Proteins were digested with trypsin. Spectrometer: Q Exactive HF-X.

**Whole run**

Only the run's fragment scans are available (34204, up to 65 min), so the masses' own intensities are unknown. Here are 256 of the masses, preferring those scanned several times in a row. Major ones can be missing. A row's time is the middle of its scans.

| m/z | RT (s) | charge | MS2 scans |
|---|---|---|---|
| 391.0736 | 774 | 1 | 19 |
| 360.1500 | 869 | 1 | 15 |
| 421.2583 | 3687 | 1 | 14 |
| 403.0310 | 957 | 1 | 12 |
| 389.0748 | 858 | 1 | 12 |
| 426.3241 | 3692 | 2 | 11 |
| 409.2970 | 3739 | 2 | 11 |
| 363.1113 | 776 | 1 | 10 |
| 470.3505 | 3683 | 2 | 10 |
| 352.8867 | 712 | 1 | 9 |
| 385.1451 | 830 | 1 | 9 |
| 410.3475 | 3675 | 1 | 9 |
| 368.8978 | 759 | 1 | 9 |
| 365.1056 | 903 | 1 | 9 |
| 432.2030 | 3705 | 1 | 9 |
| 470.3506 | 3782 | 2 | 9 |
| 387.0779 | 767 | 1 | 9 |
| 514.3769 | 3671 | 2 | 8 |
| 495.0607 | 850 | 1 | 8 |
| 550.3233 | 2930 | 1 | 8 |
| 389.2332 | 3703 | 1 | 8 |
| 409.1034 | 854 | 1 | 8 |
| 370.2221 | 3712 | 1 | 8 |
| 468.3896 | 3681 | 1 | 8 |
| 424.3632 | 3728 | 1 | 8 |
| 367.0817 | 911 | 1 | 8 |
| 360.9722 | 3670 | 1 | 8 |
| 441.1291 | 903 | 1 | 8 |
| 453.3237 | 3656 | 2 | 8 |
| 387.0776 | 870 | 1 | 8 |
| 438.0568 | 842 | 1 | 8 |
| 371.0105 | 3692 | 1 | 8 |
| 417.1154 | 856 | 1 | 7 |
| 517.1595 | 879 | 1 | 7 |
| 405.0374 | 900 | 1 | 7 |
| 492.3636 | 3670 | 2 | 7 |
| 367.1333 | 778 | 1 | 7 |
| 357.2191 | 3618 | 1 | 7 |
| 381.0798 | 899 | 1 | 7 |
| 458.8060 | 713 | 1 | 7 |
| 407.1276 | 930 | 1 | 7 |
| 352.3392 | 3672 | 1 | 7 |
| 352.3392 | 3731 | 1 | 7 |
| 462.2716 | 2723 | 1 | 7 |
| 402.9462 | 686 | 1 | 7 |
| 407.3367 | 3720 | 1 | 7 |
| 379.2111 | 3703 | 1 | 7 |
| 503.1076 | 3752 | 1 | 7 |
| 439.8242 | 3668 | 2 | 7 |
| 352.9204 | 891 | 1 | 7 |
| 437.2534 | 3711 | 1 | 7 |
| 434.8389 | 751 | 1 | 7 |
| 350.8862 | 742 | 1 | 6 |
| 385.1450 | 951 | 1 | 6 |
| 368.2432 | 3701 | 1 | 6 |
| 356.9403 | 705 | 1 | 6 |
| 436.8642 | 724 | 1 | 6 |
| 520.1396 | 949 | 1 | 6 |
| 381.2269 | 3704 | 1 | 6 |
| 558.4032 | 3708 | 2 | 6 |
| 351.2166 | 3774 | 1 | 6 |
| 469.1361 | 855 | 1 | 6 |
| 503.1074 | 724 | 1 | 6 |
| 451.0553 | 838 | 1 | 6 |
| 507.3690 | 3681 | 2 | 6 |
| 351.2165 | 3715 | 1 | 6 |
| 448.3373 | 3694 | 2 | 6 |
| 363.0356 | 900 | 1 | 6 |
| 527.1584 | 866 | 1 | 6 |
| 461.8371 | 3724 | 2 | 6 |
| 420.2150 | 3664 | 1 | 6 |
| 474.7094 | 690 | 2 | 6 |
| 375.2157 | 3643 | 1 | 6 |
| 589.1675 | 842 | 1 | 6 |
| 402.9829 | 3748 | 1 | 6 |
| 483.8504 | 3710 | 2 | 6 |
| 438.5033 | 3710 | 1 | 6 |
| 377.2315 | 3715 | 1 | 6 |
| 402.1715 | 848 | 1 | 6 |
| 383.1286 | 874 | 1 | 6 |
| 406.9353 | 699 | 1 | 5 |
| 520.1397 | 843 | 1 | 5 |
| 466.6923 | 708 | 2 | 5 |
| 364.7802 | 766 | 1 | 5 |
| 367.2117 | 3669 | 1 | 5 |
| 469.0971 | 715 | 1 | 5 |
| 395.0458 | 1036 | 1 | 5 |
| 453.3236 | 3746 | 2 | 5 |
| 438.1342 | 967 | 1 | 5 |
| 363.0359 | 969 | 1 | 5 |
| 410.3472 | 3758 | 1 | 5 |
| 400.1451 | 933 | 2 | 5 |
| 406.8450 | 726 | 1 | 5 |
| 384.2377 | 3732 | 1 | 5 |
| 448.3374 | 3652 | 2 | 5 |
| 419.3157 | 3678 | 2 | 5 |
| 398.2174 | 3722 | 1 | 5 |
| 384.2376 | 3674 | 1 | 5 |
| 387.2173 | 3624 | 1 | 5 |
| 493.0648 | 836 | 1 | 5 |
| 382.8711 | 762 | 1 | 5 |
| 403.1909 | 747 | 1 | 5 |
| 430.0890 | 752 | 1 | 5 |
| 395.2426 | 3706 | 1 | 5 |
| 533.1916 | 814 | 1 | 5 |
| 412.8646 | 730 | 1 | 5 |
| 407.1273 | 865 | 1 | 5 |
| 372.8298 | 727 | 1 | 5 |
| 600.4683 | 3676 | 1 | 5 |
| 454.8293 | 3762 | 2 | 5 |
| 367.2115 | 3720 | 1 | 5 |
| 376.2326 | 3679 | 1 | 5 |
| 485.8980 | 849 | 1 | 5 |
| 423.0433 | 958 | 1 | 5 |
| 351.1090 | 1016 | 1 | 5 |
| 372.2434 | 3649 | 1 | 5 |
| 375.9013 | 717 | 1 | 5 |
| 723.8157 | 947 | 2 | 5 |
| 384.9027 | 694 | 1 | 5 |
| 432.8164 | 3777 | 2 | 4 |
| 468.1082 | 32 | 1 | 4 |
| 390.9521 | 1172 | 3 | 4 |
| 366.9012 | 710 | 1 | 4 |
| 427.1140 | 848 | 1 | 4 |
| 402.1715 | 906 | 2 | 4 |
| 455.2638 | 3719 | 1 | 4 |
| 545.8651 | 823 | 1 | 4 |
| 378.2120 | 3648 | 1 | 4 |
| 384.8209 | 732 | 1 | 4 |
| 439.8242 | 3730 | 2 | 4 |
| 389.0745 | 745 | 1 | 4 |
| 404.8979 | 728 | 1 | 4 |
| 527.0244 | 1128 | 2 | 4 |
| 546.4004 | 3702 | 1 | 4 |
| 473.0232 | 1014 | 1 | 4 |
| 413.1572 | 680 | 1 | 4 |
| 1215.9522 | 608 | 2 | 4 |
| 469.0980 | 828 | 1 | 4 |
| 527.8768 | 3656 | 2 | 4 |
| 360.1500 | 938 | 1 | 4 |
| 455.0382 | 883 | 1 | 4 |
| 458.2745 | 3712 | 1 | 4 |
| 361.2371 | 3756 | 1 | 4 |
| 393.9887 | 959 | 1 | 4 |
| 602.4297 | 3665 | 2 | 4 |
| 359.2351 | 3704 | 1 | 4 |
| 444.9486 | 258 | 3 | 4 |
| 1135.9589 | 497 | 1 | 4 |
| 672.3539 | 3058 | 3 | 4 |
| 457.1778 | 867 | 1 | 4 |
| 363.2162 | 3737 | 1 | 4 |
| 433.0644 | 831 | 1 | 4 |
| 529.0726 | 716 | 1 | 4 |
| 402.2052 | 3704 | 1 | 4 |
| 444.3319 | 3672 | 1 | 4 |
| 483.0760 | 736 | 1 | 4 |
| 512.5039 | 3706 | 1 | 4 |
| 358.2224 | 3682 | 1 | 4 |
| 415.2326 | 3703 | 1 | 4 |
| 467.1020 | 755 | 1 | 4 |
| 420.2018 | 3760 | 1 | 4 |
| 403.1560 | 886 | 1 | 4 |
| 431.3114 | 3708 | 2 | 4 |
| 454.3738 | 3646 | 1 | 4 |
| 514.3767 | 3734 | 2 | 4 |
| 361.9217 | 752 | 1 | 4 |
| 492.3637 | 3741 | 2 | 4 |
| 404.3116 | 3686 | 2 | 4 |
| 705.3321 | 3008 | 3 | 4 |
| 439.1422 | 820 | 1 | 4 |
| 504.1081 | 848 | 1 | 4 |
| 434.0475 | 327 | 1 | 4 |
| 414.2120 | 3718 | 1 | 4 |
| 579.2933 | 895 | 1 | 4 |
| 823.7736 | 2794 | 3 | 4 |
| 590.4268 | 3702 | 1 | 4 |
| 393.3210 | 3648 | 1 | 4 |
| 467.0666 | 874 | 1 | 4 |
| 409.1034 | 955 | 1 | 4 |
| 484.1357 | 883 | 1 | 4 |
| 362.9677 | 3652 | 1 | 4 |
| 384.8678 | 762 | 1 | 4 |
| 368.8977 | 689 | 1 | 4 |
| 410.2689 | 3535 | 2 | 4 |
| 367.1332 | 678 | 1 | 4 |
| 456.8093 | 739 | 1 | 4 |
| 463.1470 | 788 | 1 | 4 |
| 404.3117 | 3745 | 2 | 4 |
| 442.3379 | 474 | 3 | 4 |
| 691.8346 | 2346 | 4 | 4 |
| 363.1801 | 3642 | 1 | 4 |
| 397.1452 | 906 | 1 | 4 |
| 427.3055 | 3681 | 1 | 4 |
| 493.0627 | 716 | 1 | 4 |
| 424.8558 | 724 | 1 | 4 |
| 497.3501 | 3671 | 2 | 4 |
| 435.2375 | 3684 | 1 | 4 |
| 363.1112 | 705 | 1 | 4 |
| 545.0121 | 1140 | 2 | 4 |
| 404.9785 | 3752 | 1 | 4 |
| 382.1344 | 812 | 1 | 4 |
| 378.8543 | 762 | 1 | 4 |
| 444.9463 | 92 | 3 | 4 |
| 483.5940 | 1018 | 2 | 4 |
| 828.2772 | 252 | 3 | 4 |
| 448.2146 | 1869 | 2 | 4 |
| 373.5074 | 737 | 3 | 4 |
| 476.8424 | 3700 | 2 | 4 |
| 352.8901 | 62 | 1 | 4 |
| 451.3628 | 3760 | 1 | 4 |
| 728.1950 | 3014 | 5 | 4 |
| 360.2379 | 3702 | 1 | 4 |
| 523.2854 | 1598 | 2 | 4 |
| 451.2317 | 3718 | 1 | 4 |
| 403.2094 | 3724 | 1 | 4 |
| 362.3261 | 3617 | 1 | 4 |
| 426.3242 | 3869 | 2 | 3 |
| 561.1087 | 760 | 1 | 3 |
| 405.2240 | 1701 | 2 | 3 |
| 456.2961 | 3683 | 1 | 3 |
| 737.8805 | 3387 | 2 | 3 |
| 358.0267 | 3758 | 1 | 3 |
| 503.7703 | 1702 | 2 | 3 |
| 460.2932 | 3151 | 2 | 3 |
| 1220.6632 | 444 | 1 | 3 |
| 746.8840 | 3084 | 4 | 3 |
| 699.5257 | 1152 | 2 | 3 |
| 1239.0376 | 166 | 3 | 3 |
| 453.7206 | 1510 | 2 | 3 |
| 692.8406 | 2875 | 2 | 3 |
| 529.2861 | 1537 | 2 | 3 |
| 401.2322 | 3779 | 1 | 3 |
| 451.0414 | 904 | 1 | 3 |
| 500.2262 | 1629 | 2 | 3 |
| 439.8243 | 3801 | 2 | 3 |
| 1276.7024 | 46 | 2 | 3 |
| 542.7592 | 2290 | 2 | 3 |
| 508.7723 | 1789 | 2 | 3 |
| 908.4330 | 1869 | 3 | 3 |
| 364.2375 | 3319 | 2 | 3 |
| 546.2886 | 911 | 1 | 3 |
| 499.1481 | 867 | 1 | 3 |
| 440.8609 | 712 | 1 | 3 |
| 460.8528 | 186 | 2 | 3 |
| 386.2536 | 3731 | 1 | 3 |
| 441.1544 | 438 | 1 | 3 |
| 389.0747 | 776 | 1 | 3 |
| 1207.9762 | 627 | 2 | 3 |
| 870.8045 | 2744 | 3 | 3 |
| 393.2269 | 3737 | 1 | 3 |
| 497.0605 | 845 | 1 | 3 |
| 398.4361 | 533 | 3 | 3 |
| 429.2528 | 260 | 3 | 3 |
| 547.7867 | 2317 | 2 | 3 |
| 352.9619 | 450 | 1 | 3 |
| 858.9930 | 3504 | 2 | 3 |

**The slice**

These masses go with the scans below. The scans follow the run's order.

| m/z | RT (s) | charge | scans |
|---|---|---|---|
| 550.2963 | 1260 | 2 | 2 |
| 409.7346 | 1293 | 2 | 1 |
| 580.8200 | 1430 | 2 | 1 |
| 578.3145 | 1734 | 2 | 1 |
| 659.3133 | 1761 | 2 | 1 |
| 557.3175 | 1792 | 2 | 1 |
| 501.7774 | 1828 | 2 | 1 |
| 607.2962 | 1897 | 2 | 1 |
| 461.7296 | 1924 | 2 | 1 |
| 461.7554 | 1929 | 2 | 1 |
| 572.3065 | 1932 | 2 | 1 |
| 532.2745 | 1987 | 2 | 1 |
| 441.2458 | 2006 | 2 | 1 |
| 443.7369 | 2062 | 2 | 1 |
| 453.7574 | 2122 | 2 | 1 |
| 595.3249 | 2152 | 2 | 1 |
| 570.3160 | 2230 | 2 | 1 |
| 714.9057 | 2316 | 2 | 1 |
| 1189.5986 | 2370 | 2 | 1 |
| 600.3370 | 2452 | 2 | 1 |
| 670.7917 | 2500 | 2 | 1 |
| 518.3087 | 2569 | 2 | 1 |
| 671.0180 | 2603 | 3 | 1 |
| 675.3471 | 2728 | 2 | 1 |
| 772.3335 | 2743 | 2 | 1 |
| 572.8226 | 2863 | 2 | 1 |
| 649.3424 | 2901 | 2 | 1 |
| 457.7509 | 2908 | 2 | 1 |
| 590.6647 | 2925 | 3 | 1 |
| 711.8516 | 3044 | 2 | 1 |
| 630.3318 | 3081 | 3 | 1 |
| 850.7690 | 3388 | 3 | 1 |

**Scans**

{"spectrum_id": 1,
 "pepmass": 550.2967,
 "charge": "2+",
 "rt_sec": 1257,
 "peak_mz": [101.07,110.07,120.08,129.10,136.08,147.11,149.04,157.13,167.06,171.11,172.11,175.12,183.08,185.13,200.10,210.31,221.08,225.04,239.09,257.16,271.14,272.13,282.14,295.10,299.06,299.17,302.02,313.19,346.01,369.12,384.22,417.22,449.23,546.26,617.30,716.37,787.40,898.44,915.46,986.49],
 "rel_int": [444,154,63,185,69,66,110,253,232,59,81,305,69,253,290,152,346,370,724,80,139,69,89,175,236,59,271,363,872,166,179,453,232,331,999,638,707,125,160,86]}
Best match: LAQAVAEGANR [very high]
Peak labels: 175.12 y1 +R; 417.22 y4 +GAN; 546.26 y5 +E; 617.30 y6 +A; 716.37 y7 +V; 787.40 y8 +A; 915.46 y9 +Q; 185.13 b2 +LA; 313.19 b3 +Q; 384.22 b4 +A; 272.13 y2-NH3; 898.44 y9-NH3; 449.23 y9-H2O²⁺; 157.13 a2; 171.11 int(AV); 172.11 int(AQ-CO); 200.10 int(AQ); 271.14 int(AQA); 299.17 int(QAV); 101.07 Q immonium

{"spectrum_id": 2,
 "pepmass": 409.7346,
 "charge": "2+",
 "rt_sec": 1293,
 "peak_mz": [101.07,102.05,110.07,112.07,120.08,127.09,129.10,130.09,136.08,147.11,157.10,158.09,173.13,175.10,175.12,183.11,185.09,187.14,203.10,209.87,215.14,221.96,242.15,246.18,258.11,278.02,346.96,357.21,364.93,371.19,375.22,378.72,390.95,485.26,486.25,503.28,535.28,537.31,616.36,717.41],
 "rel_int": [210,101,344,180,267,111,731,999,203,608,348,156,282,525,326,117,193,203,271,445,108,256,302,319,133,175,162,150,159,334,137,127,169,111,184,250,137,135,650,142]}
Best match: TTLQEVK [very high]
Peak labels: 147.11 y1 +K; 246.18 y2 +V; 375.22 y3 +E; 503.28 y4 +Q; 616.36 y5 +L; 717.41 y6 +T; 203.10 b2 +TT; 129.10 y1-H2O; 130.09 y1-NH3; 357.21 y3-H2O; 485.26 y4-H2O; 486.25 y4-NH3; 185.09 b2-H2O; 371.19 int(LQE); 101.07 Q immonium; 102.05 E immonium

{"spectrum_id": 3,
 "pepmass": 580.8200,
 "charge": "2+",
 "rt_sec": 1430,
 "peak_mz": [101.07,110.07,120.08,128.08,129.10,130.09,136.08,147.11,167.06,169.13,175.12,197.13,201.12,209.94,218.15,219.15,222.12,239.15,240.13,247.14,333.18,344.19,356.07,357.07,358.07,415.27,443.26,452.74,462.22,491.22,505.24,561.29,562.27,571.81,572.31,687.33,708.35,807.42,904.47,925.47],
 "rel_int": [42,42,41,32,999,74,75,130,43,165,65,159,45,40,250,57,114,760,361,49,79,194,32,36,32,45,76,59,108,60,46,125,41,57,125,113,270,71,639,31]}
Best match: QKPVFVEDAK [very high]
Peak labels: 147.11 y1 +K; 218.15 y2 +A; 333.18 y3 +D; 462.22 y4 +E; 561.29 y5 +V; 708.35 y6 +F; 807.42 y7 +V; 904.47 y8 +P; 452.74 y8²⁺; 129.10 y1-H2O; 130.09 y1-NH3; 201.12 y2-NH3; 239.15 b2-H2O; 240.13 b2-NH3; 925.47 b8-H2O; 101.07 a1; 571.81 prec-H2O²⁺; 572.31 prec-NH3²⁺; 169.13 int(PV-CO); 197.13 int(PV); 219.15 int(VF-CO); 247.14 int(VF); 344.19 int(PVF); 443.26 int(PVFV); 491.22 int(FVED); 687.33 int(PVFVED); 120.08 F immonium

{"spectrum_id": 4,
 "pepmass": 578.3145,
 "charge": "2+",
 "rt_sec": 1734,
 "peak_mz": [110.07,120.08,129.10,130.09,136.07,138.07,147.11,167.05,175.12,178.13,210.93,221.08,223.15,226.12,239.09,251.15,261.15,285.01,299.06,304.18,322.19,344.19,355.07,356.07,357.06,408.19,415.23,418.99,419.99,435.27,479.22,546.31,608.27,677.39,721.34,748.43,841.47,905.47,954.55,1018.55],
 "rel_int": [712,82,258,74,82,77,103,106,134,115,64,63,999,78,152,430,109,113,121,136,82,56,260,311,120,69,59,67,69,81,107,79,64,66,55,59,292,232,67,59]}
Best match: HIALLEAM[Oxidation]NK [very high]
Peak labels: 147.11 y1 +K; 261.15 y2 +N; 408.19 y3 +M[Oxidation]; 479.22 y4 +A; 608.27 y5 +E; 721.34 y6 +L; 905.47 y8 +AL; 1018.55 y9 +I; 251.15 b2 +HI; 322.19 b3 +A; 435.27 b4 +L; 677.39 b6 +LE; 748.43 b7 +A; 129.10 y1-H2O; 130.09 y1-NH3; 344.19 y3-CH4SO; 415.23 y4-CH4SO; 841.47 y8-CH4SO; 954.55 y9-CH4SO; 304.18 b3-H2O; 223.15 a2; 546.31 prec-CH4SO²⁺; 110.07 H immonium

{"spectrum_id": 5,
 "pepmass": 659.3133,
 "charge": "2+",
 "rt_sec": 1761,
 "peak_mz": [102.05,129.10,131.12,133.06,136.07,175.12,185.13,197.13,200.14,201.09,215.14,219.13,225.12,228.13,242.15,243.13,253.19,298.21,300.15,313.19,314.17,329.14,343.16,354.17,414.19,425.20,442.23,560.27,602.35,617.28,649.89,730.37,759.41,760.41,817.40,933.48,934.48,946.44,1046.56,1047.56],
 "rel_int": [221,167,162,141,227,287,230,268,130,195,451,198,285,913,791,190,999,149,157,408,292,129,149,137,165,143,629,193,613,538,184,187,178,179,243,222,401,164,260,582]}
Best match: ELEESLGGPSGDK [very high]
Peak labels: 560.27 y6; 617.28 y7 +G; 730.37 y8 +L; 817.40 y9 +S; 946.44 y10 +E; 243.13 b2 +EL; 129.10 y1-H2O; 225.12 b2-H2O; 354.17 b3-H2O; 102.05 a1; 215.14 a2; 228.13 int(LGG)

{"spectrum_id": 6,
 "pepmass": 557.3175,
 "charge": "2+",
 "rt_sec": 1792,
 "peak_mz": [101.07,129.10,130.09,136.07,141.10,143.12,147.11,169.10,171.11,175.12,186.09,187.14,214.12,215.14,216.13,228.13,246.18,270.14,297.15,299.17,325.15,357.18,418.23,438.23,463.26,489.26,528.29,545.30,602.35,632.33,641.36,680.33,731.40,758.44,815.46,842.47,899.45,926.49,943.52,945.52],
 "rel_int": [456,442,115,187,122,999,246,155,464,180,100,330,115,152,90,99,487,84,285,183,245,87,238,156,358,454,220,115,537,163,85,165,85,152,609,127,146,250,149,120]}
Best match: AVQGGVLAGDVK [very high]
Peak labels: 147.11 y1 +K; 246.18 y2 +V; 418.23 y4 +GD; 489.26 y5 +A; 602.35 y6 +L; 758.44 y8 +GV; 815.46 y9 +G; 943.52 y10 +Q; 171.11 b2 +AV; 299.17 b3 +Q; 129.10 y1-H2O; 130.09 y1-NH3; 926.49 y10-NH3; 463.26 y10-H2O²⁺; 143.12 a2; 186.09 int(QG); 214.12 int(GGV); 228.13 int(VQ); 357.18 int(LAGD); 101.07 Q immonium

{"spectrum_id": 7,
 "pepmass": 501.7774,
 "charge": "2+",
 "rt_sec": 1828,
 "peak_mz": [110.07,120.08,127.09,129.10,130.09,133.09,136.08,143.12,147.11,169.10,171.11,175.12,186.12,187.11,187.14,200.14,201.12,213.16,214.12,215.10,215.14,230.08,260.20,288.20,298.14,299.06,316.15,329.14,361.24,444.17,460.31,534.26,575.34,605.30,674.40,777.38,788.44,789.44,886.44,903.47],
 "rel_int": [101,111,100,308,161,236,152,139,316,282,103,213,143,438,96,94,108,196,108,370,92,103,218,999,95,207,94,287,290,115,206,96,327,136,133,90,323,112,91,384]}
Best match: VDNVDVTIK [high]
Peak labels: 147.11 y1 +K; 260.20 y2 +I; 361.24 y3 +T; 460.31 y4 +V; 575.34 y5 +D; 674.40 y6 +V; 788.44 y7 +N; 903.47 y8 +D; 215.10 b2 +VD; 329.14 b3 +N; 129.10 y1-H2O; 130.09 y1-NH3; 886.44 y8-NH3; 187.11 a2; 186.12 int(NV-CO); 187.14 int(TI-CO); 201.12 int(VT); 214.12 int(NV); 215.14 int(TI); 230.08 int(DN); 298.14 int(DVT-H2O); 316.15 int(DVT); 444.17 int(DNVD)

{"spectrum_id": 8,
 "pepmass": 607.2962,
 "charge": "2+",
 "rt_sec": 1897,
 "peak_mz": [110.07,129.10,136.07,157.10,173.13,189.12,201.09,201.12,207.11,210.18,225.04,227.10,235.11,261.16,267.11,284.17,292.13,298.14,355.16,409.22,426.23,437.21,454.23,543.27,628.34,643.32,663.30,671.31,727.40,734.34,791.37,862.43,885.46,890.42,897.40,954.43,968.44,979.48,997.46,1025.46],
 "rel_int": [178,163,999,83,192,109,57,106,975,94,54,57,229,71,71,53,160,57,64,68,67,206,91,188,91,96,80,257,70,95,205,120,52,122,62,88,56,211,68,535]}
Best match: AYGIEHPEAGVA [very high]
Peak labels: 189.12 y2 +VA; 543.27 y6; 979.48 y10; 235.11 b2 +AY; 292.13 b3 +G; 671.31 b6 +IEH; 897.40 b8 +PE; 968.44 b9 +A; 1025.46 b10 +G; 791.37 y8-H2O; 207.11 a2; 643.32 a6; 997.46 a10; 129.10 int(GV-CO); 157.10 int(GV); 201.09 int(EA); 227.10 int(PE); 267.11 int(EH); 298.14 int(PEA); 355.16 int(PEAG); 437.21 int(GIEH); 454.23 int(PEAGV); 110.07 H immonium; 136.07 Y immonium

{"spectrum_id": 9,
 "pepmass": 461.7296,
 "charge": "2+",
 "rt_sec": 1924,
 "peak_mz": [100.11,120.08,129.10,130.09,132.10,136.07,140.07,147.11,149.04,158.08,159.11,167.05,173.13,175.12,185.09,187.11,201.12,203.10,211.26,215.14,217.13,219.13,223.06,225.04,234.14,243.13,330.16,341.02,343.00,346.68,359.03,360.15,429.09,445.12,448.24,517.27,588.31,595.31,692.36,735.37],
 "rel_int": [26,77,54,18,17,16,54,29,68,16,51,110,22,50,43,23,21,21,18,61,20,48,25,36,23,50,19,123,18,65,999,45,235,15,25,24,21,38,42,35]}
Best match: ETPFDVSK [high]
Peak labels: 147.11 y1 +K; 234.14 y2 +S; 448.24 y4 +DV; 595.31 y5 +F; 692.36 y6 +P; 346.68 y6²⁺; 129.10 y1-H2O; 130.09 y1-NH3; 203.10 a2; 120.08 F immonium

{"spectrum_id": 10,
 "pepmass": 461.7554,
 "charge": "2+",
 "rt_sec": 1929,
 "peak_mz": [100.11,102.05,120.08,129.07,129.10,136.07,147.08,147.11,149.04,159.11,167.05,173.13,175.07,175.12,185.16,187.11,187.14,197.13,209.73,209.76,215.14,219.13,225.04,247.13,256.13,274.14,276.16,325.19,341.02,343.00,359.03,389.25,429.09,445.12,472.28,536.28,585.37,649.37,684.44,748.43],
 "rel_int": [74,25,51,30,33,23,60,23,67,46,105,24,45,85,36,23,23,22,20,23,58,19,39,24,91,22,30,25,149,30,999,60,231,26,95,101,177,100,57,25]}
Best match: SSVLM[Oxidation]ITR [very high]
Peak labels: 175.12 y1 +R; 276.16 y2 +T; 389.25 y3 +I; 536.28 y4 +M[Oxidation]; 649.37 y5 +L; 325.19 y5²⁺; 748.43 y6 +V; 175.07 b2 +SS; 274.14 b3 +V; 472.28 y4-CH4SO; 585.37 y5-CH4SO; 684.44 y6-CH4SO; 256.13 b3-H2O; 147.08 a2

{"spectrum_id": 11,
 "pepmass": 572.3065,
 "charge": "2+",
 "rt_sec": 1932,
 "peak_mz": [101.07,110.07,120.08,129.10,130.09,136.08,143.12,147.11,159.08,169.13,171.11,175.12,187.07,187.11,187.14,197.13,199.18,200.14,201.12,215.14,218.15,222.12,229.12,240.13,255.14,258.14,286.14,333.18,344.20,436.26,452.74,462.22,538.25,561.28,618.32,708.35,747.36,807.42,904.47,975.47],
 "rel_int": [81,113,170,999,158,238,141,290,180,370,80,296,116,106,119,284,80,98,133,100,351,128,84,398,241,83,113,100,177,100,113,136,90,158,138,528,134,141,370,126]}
Against scan 3, the neutral mass is about 17.03 Da lighter. Recurring here: that scan's y2, y3, y4, y5, y6, y7, y8 and y8²⁺.
Best match: [Gln->pyro-Glu]-QKPVFVEDAK [very high]
Peak labels: 147.11 y1 +K; 218.15 y2 +A; 333.18 y3 +D; 462.22 y4 +E; 561.28 y5 +V; 708.35 y6 +F; 807.42 y7 +V; 904.47 y8 +P; 452.74 y8²⁺; 240.13 b2 +[Gln->pyro-Glu]-QK; 436.26 b4 +PV; 129.10 y1-H2O; 130.09 y1-NH3; 200.14 y2-H2O; 201.12 y2-NH3; 222.12 b2-H2O; 159.08 int(DA-CO); 169.13 int(PV-CO); 187.07 int(DA); 197.13 int(PV); 229.12 int(VE); 344.20 int(PVF); 101.07 Q immonium; 120.08 F immonium

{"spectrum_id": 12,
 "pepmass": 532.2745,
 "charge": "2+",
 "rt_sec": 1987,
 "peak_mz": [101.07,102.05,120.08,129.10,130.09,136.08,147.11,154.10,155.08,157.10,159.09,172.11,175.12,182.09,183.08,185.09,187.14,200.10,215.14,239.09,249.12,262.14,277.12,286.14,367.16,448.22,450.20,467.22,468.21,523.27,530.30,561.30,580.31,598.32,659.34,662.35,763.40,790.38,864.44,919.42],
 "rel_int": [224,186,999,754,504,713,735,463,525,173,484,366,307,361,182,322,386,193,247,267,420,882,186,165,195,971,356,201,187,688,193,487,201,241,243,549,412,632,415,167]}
Best match: QATTTLWDK [very high]
Peak labels: 147.11 y1 +K; 262.14 y2 +D; 448.22 y3 +W; 561.30 y4 +L; 662.35 y5 +T; 763.40 y6 +T; 864.44 y7 +T; 200.10 b2 +QA; 129.10 y1-H2O; 130.09 y1-NH3; 182.09 b2-H2O; 183.08 b2-NH3; 598.32 b6-H2O; 101.07 a1; 172.11 a2; 523.27 prec-H2O²⁺; 187.14 int(TL-CO); 215.14 int(TL); 159.09 W immonium

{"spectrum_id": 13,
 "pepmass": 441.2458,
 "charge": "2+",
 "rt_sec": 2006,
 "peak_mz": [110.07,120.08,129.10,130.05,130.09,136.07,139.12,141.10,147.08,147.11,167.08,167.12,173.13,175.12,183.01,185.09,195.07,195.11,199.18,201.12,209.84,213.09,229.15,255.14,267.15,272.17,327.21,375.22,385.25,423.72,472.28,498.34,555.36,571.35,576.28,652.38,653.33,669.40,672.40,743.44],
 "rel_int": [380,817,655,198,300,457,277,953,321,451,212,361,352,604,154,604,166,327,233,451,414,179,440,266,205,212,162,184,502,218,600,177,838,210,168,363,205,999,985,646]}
Best match: DPNGIRPL [very high]
Peak labels: 229.15 y2 +PL; 385.25 y3 +R; 498.34 y4 +I; 555.36 y5 +G; 669.40 y6 +N; 213.09 b2 +DP; 653.33 b6; 652.38 y6-NH3; 375.22 y7-NH3²⁺; 195.07 b2-H2O; 185.09 a2; 327.21 int(GIR)

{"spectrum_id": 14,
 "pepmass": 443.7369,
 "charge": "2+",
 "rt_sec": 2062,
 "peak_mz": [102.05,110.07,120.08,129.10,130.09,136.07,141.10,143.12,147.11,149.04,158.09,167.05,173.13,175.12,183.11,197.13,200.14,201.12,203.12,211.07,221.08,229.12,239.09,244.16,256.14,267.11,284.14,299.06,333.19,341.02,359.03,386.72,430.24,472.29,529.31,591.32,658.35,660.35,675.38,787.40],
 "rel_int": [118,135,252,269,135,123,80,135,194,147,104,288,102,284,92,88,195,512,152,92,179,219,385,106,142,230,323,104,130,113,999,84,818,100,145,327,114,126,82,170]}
Best match: VEEVPWK [very high]
Peak labels: 147.11 y1 +K; 333.19 y2 +W; 430.24 y3 +P; 529.31 y4 +V; 658.35 y5 +E; 787.40 y6 +E; 229.12 b2 +VE; 129.10 y1-H2O; 130.09 y1-NH3; 201.12 a2; 102.05 E immonium

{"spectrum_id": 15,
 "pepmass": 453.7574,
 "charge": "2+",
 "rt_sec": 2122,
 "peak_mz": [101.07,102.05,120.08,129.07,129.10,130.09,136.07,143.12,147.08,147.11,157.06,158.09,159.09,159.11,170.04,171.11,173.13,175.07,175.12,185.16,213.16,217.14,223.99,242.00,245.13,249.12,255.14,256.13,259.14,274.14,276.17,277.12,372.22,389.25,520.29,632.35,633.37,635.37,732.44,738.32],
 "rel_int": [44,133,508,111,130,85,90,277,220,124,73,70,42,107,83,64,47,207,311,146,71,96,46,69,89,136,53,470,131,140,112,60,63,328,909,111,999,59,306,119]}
Compared with scan 10, this peptide measures about 16.00 Da lighter. The peaks in common include that scan's b2, b3, y1, y2 and y3. Shifted by that mass: that scan's y4 to 520.29, y5 to 633.37, y6 to 732.44.
Best match: SSVLMITR [very high]
Peak labels: 175.12 y1 +R; 276.17 y2 +T; 389.25 y3 +I; 520.29 y4 +M; 633.37 y5 +L; 732.44 y6 +V; 175.07 b2 +SS; 274.14 b3 +V; 158.09 y1-NH3; 259.14 y2-NH3; 372.22 y3-NH3; 157.06 b2-H2O; 256.13 b3-H2O; 147.08 a2; 185.16 int(VL-CO); 213.16 int(VL); 217.14 int(LM-CO); 245.13 int(LM)

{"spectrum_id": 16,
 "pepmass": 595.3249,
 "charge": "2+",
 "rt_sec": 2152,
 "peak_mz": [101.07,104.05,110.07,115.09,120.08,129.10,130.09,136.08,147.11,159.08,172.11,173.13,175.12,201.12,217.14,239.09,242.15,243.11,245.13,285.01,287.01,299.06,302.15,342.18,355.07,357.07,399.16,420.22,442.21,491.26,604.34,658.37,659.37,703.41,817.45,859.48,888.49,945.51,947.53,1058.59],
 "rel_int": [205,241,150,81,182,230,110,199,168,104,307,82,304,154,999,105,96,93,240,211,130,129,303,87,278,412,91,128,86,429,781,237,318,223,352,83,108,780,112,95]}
Best match: MLGANVIATSGR [high]
Peak labels: 175.12 y1 +R; 420.22 y4 +TSG; 491.26 y5 +A; 604.34 y6 +I; 703.41 y7 +V; 817.45 y8 +N; 888.49 y9 +A; 945.51 y10 +G; 1058.59 y11 +L; 245.13 b2 +ML; 302.15 b3 +G; 217.14 a2; 242.15 int(LGA); 243.11 int(GAN); 342.18 int(GANV); 104.05 M immonium

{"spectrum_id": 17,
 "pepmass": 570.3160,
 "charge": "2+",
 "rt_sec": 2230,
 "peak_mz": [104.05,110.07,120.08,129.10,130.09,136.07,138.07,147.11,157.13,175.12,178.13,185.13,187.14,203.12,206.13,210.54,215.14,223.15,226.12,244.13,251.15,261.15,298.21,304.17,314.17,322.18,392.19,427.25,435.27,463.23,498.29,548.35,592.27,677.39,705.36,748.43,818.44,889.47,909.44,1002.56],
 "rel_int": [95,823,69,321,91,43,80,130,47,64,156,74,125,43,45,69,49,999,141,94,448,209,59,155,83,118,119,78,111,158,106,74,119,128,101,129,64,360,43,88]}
Compared with scan 4, this peptide measures about 16.00 Da lighter. Recurring here: scan 4's b2, b3, b4, b6, b7, y1 and y2. Moved by the same mass: that scan's y3 to 392.19, y4 to 463.23, y5 to 592.27, y6 to 705.36, y8 to 889.47.
Best match: HIALLEAMNK [very high]
Peak labels: 147.11 y1 +K; 261.15 y2 +N; 392.19 y3 +M; 463.23 y4 +A; 592.27 y5 +E; 705.36 y6 +L; 818.44 y7 +L; 889.47 y8 +A; 1002.56 y9 +I; 251.15 b2 +HI; 322.18 b3 +A; 435.27 b4 +L; 548.35 b5 +L; 677.39 b6 +E; 748.43 b7 +A; 129.10 y1-H2O; 130.09 y1-NH3; 244.13 y2-NH3; 304.17 b3-H2O; 223.15 a2; 157.13 int(IA-CO); 185.13 int(IA); 298.21 int(IAL); 314.17 int(LEA); 427.25 int(ALLE); 104.05 M immonium; 110.07 H immonium

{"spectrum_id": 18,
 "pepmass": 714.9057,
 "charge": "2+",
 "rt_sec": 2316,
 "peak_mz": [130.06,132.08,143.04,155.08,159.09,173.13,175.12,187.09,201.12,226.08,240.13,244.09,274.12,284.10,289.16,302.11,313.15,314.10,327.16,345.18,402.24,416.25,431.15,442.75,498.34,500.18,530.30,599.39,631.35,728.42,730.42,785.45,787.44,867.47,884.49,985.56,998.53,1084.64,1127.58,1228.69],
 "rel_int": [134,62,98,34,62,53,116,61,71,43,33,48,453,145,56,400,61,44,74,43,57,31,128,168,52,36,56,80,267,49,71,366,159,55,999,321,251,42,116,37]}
Best match: LSGSVTVGETPIIR [very high]
Peak labels: 175.12 y1 +R; 498.34 y4 +PII; 599.39 y5 +T; 728.42 y6 +E; 785.45 y7 +G; 985.56 y9 +TV; 1084.64 y10 +V; 1228.69 y12 +GS; 201.12 b2 +LS; 345.18 b4 +GS; 240.13 b3-H2O; 327.16 b4-H2O; 173.13 a2
Looks chimeric with: DWENPGVTQLNR, 2+, precursor 714.85. Ions: 289.16 y2; 302.11 b2; 402.24 y3; 431.15 b3; 530.30 y4; 631.35 y5; 730.42 y6; 787.44 y7; 884.49 y8; 998.53 y9; 1127.58 y10

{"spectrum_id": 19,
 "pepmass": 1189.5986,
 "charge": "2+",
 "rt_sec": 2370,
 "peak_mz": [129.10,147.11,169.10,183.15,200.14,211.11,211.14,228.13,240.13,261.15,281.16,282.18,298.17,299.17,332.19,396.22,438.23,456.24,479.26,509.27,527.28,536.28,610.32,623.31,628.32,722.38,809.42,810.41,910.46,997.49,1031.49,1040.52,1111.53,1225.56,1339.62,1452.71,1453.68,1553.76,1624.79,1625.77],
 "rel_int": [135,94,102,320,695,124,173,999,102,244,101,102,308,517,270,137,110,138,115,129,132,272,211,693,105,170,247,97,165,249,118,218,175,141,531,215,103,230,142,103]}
Best match: NIAPISGTATINNNSTSVSGFANK [very high]
Peak labels: 147.11 y1 +K; 261.15 y2 +N; 332.19 y3 +A; 479.26 y4 +F; 536.28 y5 +G; 623.31 y6 +S; 722.38 y7 +V; 809.42 y8 +S; 910.46 y9 +T; 997.49 y10 +S; 1111.53 y11 +N; 1225.56 y12 +N; 1339.62 y13 +N; 1452.71 y14 +I; 1553.76 y15 +T; 1624.79 y16 +A; 1040.52 y21²⁺; 228.13 b2 +NI; 299.17 b3 +A; 396.22 b4 +P; 129.10 y1-H2O; 211.11 b2-NH3; 281.16 b3-H2O; 200.14 a2; 169.10 int(AP); 183.15 int(PI-CO); 211.14 int(PI); 282.18 int(IAP); 298.17 int(PIS); 456.24 int(PISGT); 527.28 int(PISGTA)

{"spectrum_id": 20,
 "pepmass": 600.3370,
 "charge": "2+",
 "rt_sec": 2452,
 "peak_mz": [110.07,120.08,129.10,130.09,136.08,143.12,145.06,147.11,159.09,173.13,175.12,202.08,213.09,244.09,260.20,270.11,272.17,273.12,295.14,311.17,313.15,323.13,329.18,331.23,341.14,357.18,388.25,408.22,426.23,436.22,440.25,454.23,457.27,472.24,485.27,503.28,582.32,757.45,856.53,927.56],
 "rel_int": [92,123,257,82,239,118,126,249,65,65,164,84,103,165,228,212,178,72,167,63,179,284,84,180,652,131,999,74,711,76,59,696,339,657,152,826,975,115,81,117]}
Best match: NSAAVVQLIER [moderate]; else ASNPALSLDALK [very low]
Peak labels under the best match: 175.12 y1 +R; 757.45 y6; 856.53 y7 +V; 927.56 y8 +A; 202.08 b2 +NS; 273.12 b3 +A

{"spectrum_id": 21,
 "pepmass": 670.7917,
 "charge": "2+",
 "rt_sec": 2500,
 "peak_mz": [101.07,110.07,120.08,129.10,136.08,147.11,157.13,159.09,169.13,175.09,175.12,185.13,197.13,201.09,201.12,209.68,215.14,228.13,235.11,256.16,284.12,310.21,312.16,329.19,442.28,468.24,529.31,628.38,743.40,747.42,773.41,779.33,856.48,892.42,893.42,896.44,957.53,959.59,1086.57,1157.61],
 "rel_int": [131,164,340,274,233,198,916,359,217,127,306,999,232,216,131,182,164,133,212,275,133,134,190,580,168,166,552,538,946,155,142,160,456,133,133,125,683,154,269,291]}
Best match: DFGELSEEVC[Carbamidomethyl]R [high]
Peak labels: 175.12 y1 +R; 779.33 y6; 892.42 y7 +L; 235.11 a2; 120.08 F immonium; 893.42 y7+i

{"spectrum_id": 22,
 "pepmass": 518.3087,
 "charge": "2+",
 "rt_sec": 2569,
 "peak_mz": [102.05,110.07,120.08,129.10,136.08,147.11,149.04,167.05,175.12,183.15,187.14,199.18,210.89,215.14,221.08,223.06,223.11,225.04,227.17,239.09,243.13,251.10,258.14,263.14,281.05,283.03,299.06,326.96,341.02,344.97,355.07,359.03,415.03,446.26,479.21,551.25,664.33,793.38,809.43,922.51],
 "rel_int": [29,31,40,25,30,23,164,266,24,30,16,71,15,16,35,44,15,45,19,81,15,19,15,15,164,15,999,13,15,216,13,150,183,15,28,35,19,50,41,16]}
Best match: ILSYIDIAK [high]
Peak labels: 147.11 y1 +K; 446.26 y4 +DIA; 809.43 y7 +SYI; 922.51 y8 +L; 227.17 b2 +IL; 129.10 y1-H2O; 199.18 a2; 136.08 Y immonium

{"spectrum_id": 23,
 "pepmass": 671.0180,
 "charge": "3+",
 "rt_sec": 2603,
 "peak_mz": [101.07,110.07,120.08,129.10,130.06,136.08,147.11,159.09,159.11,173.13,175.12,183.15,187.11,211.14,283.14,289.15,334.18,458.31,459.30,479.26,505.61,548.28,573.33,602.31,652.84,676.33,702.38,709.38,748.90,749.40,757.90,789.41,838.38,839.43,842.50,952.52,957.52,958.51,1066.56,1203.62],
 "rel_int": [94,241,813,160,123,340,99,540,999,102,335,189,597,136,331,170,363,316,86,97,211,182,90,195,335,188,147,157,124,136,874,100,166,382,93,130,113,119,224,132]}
Best match: SVFYPLTHNLHEDGILR [very high]
Peak labels: 175.12 y1 +R; 458.31 y4 +GIL; 573.33 y5 +D; 702.38 y6 +E; 839.43 y7 +H; 952.52 y8 +L; 1066.56 y9 +N; 1203.62 y10 +H; 602.31 y10²⁺; 652.84 y11²⁺ +T; 709.38 y12²⁺ +L; 757.90 y13²⁺ +P; 187.11 b2 +SV; 334.18 b3 +F; 748.90 y13-H2O²⁺; 749.40 y13-NH3²⁺; 159.11 a2; 183.15 int(PL-CO); 211.14 int(PL); 110.07 H immonium; 120.08 F immonium; 136.08 Y immonium

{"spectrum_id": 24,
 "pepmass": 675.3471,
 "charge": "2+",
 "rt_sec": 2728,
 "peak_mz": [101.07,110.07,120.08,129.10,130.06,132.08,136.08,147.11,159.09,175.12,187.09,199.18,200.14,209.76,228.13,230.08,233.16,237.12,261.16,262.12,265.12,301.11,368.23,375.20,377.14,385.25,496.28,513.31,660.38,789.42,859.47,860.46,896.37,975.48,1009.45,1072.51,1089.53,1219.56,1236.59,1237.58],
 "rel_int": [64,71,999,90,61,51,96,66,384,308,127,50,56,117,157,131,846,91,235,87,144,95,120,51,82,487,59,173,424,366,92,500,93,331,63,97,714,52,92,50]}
Best match: LFNDAEFQPLR [very high]
Peak labels: 175.12 y1 +R; 385.25 y3 +PL; 513.31 y4 +Q; 660.38 y5 +F; 789.42 y6 +E; 860.46 y7 +A; 975.48 y8 +D; 1089.53 y9 +N; 1236.59 y10 +F; 261.16 b2 +LF; 375.20 b3 +N; 368.23 y3-NH3; 496.28 y4-NH3; 1072.51 y9-NH3; 1219.56 y10-NH3; 233.16 a2; 230.08 int(ND); 262.12 int(FN); 301.11 int(NDA); 377.14 int(FND); 101.07 Q immonium; 120.08 F immonium

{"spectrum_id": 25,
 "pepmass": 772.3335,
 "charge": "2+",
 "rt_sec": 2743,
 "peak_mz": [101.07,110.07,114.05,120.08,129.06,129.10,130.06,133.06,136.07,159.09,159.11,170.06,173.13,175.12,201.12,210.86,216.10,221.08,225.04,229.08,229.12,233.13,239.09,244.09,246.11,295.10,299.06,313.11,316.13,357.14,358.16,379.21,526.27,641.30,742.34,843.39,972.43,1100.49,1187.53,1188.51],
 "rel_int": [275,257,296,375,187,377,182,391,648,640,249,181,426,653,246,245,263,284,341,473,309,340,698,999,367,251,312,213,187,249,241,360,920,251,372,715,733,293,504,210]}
Best match: [Acetyl]-ADQSQETTDFGFR [very high]
Peak labels: 175.12 y1 +R; 379.21 y3 +GF; 526.27 y4 +F; 641.30 y5 +D; 742.34 y6 +T; 843.39 y7 +T; 972.43 y8 +E; 1100.49 y9 +Q; 1187.53 y10 +S; 114.05 b1 +[Acetyl]-A; 229.08 b2 +D; 357.14 b3 +Q; 101.07 Q immonium; 120.08 F immonium

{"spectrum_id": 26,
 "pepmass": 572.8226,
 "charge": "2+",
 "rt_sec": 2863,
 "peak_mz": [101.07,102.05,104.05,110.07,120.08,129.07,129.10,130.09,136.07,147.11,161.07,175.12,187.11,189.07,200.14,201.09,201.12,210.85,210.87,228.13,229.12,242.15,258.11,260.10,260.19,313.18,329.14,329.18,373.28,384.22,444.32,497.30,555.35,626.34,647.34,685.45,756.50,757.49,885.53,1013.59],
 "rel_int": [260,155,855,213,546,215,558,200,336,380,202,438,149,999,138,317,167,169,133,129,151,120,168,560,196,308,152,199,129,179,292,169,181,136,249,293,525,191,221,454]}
Best match: MGAEAIQALLK [very high]
Peak labels: 147.11 y1 +K; 260.19 y2 +L; 373.28 y3 +L; 444.32 y4 +A; 685.45 y6 +IQ; 756.50 y7 +A; 885.53 y8 +E; 1013.59 y10 +GA; 189.07 b2 +MG; 260.10 b3 +A; 129.10 y1-H2O; 130.09 y1-NH3; 555.35 y5-NH3; 161.07 a2; 129.07 int(GA); 201.09 int(AE); 242.15 int(IQ); 258.11 int(GAE); 313.18 int(AIQ); 329.14 int(GAEA); 384.22 int(AIQA); 101.07 Q immonium; 102.05 E immonium; 104.05 M immonium

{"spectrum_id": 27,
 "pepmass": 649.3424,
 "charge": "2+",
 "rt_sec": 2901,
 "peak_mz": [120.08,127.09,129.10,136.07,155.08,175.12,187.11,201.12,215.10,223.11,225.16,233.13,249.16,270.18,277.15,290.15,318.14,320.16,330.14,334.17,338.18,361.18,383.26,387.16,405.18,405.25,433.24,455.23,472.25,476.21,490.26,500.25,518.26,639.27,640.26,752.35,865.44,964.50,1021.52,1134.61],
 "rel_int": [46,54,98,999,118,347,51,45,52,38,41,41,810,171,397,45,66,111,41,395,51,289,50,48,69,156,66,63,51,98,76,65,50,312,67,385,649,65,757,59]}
Best match: YLGVLLYDADR [very high]
Peak labels: 175.12 y1 +R; 290.15 y2 +D; 361.18 y3 +A; 476.21 y4 +D; 639.27 y5 +Y; 752.35 y6 +L; 865.44 y7 +L; 964.50 y8 +V; 1021.52 y9 +G; 1134.61 y10 +L; 277.15 b2 +YL; 334.17 b3 +G; 433.24 b4 +V; 249.16 a2; 405.25 a4; 270.18 int(LGV); 383.26 int(LGVL); 136.07 Y immonium

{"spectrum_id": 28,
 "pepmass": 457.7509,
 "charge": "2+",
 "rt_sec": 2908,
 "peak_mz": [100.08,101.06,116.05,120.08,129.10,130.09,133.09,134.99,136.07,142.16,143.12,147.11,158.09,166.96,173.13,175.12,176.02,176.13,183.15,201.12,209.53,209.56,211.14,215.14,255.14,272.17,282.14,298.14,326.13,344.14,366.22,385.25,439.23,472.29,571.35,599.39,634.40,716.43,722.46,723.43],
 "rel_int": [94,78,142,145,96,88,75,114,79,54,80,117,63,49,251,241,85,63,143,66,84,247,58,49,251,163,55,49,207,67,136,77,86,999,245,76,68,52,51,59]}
Best match: EVDVSIPR [high]
Peak labels: 175.12 y1 +R; 272.17 y2 +P; 385.25 y3 +I; 472.29 y4 +S; 571.35 y5 +V; 344.14 b3 +EVD; 158.09 y1-NH3; 255.14 y2-NH3; 326.13 b3-H2O; 201.12 a2; 183.15 int(IP-CO); 211.14 int(IP)

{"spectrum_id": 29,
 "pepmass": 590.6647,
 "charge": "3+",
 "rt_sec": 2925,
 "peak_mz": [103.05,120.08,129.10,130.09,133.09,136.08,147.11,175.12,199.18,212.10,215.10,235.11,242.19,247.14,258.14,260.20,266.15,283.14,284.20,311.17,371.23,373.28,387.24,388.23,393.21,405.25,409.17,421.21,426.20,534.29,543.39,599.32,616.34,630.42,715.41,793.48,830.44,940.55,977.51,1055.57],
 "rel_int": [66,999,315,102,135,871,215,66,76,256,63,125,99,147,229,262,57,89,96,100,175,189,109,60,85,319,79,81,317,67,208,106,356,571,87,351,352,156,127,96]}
Best match: KLYPNVDFYSGIILK [very high]
Peak labels: 147.11 y1 +K; 260.20 y2 +L; 373.28 y3 +I; 543.39 y5 +GI; 630.42 y6 +S; 793.48 y7 +Y; 940.55 y8 +F; 1055.57 y9 +D; 242.19 b2 +KL; 405.25 b3 +Y; 616.34 b5 +PN; 715.41 b6 +V; 830.44 b7 +D; 977.51 b8 +F; 129.10 y1-H2O; 130.09 y1-NH3; 387.24 b3-H2O; 599.32 b5-NH3; 212.10 int(PN); 215.10 int(VD); 258.14 int(SGI); 284.20 int(GII); 311.17 int(PNV); 371.23 int(SGII); 421.21 int(YSGI); 426.20 int(PNVD); 120.08 F immonium; 136.08 Y immonium

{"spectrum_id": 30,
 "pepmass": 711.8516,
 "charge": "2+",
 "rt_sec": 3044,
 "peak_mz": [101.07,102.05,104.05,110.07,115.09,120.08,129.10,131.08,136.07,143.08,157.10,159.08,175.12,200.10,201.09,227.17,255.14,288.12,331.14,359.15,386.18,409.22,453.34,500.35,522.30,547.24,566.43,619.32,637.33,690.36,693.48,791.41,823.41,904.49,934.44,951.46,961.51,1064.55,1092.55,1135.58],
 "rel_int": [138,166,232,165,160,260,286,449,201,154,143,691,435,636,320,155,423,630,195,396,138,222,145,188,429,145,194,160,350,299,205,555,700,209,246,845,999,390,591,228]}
Best match: no reliable match

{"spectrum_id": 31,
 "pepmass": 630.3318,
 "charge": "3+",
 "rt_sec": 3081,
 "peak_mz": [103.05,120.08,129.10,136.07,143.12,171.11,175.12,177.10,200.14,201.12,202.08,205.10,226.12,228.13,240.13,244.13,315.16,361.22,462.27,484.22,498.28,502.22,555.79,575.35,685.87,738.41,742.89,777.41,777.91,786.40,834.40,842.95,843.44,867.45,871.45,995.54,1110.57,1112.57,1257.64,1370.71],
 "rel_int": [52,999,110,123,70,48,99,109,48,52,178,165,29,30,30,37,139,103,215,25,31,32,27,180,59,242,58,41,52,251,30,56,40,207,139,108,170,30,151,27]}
Best match: FGISNLFDKEYLTSVR [very high]
Peak labels: 175.12 y1 +R; 361.22 y3 +SV; 462.27 y4 +T; 575.35 y5 +L; 738.41 y6 +Y; 867.45 y7 +E; 995.54 y8 +K; 498.28 y8²⁺; 1110.57 y9 +D; 555.79 y9²⁺; 1257.64 y10 +F; 1370.71 y11 +L; 685.87 y11²⁺; 742.89 y12²⁺ +N; 786.40 y13²⁺ +S; 842.95 y14²⁺ +I; 871.45 y15²⁺ +G; 205.10 b2 +FG; 502.22 b5-NH3; 177.10 a2; 143.12 int(GI-CO); 171.11 int(GI); 200.14 int(NL-CO); 201.12 int(IS); 202.08 int(SN); 228.13 int(NL); 244.13 int(DK); 315.16 int(ISN); 120.08 F immonium; 136.07 Y immonium

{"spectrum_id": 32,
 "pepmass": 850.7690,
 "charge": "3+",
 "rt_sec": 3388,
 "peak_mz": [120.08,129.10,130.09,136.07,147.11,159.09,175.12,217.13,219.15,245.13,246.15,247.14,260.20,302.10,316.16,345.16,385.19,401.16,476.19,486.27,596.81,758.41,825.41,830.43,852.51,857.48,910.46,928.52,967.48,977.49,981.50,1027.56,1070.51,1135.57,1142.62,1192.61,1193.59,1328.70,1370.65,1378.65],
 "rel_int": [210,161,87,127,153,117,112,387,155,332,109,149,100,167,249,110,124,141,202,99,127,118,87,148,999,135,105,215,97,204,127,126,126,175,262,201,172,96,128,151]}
Best match: PFAC[Carbamidomethyl]IAAGIASLWGPAHGGANEAALK [high]
Peak labels: 147.11 y1 +K; 260.20 y2 +L; 830.43 y9; 967.48 y10 +H; 1135.57 y12 +PA; 1192.61 y13 +G; 596.81 y13²⁺; 1378.65 y14 +W; 825.41 y17²⁺ +ASL; 910.46 y19²⁺ +GI; 981.50 y21²⁺ +AA; 245.13 b2 +PF; 316.16 b3 +A; 476.19 b4 +C[Carbamidomethyl]; 129.10 y1-H2O; 130.09 y1-NH3; 1193.59 b25-H2O²⁺; 217.13 a2; 345.16 int(AC[Carbamidomethyl]I); 120.08 F immonium; 159.09 W immonium

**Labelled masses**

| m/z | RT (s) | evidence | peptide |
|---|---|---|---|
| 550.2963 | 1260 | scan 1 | LAQAVAEGANR |
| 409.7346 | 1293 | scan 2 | TTLQEVK |
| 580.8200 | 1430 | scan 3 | QKPVFVEDAK |
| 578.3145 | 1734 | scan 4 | HIALLEAM[Oxidation]NK |
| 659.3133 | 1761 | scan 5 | ELEESLGGPSGDK |
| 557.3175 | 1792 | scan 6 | AVQGGVLAGDVK |
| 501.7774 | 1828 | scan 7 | VDNVDVTIK |
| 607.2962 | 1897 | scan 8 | AYGIEHPEAGVA |
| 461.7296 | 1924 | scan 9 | ETPFDVSK |
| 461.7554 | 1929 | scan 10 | SSVLM[Oxidation]ITR |
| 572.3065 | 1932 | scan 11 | [Gln->pyro-Glu]-QKPVFVEDAK |
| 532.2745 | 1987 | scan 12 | QATTTLWDK |
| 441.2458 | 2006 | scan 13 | DPNGIRPL |
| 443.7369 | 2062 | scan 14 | VEEVPWK |
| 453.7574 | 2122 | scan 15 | SSVLMITR |
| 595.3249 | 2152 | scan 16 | MLGANVIATSGR |
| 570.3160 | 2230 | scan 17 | HIALLEAMNK |
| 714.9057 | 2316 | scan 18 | LSGSVTVGETPIIR |
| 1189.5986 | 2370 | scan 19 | NIAPISGTATINNNSTSVSGFANK |
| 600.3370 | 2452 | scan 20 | NSAAVVQLIER (uncertain) |
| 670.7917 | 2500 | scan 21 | DFGELSEEVC[Carbamidomethyl]R |
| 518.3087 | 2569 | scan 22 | ILSYIDIAK |
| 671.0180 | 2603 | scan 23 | SVFYPLTHNLHEDGILR |
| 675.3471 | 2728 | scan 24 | LFNDAEFQPLR |
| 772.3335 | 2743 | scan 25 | [Acetyl]-ADQSQETTDFGFR |
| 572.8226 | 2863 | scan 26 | MGAEAIQALLK |
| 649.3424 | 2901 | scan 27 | YLGVLLYDADR |
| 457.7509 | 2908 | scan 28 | EVDVSIPR |
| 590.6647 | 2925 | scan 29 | KLYPNVDFYSGIILK |
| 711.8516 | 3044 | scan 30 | unassigned |
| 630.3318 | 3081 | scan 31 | FGISNLFDKEYLTSVR |
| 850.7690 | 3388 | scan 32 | PFAC[Carbamidomethyl]IAAGIASLWGPAHGGANEAALK |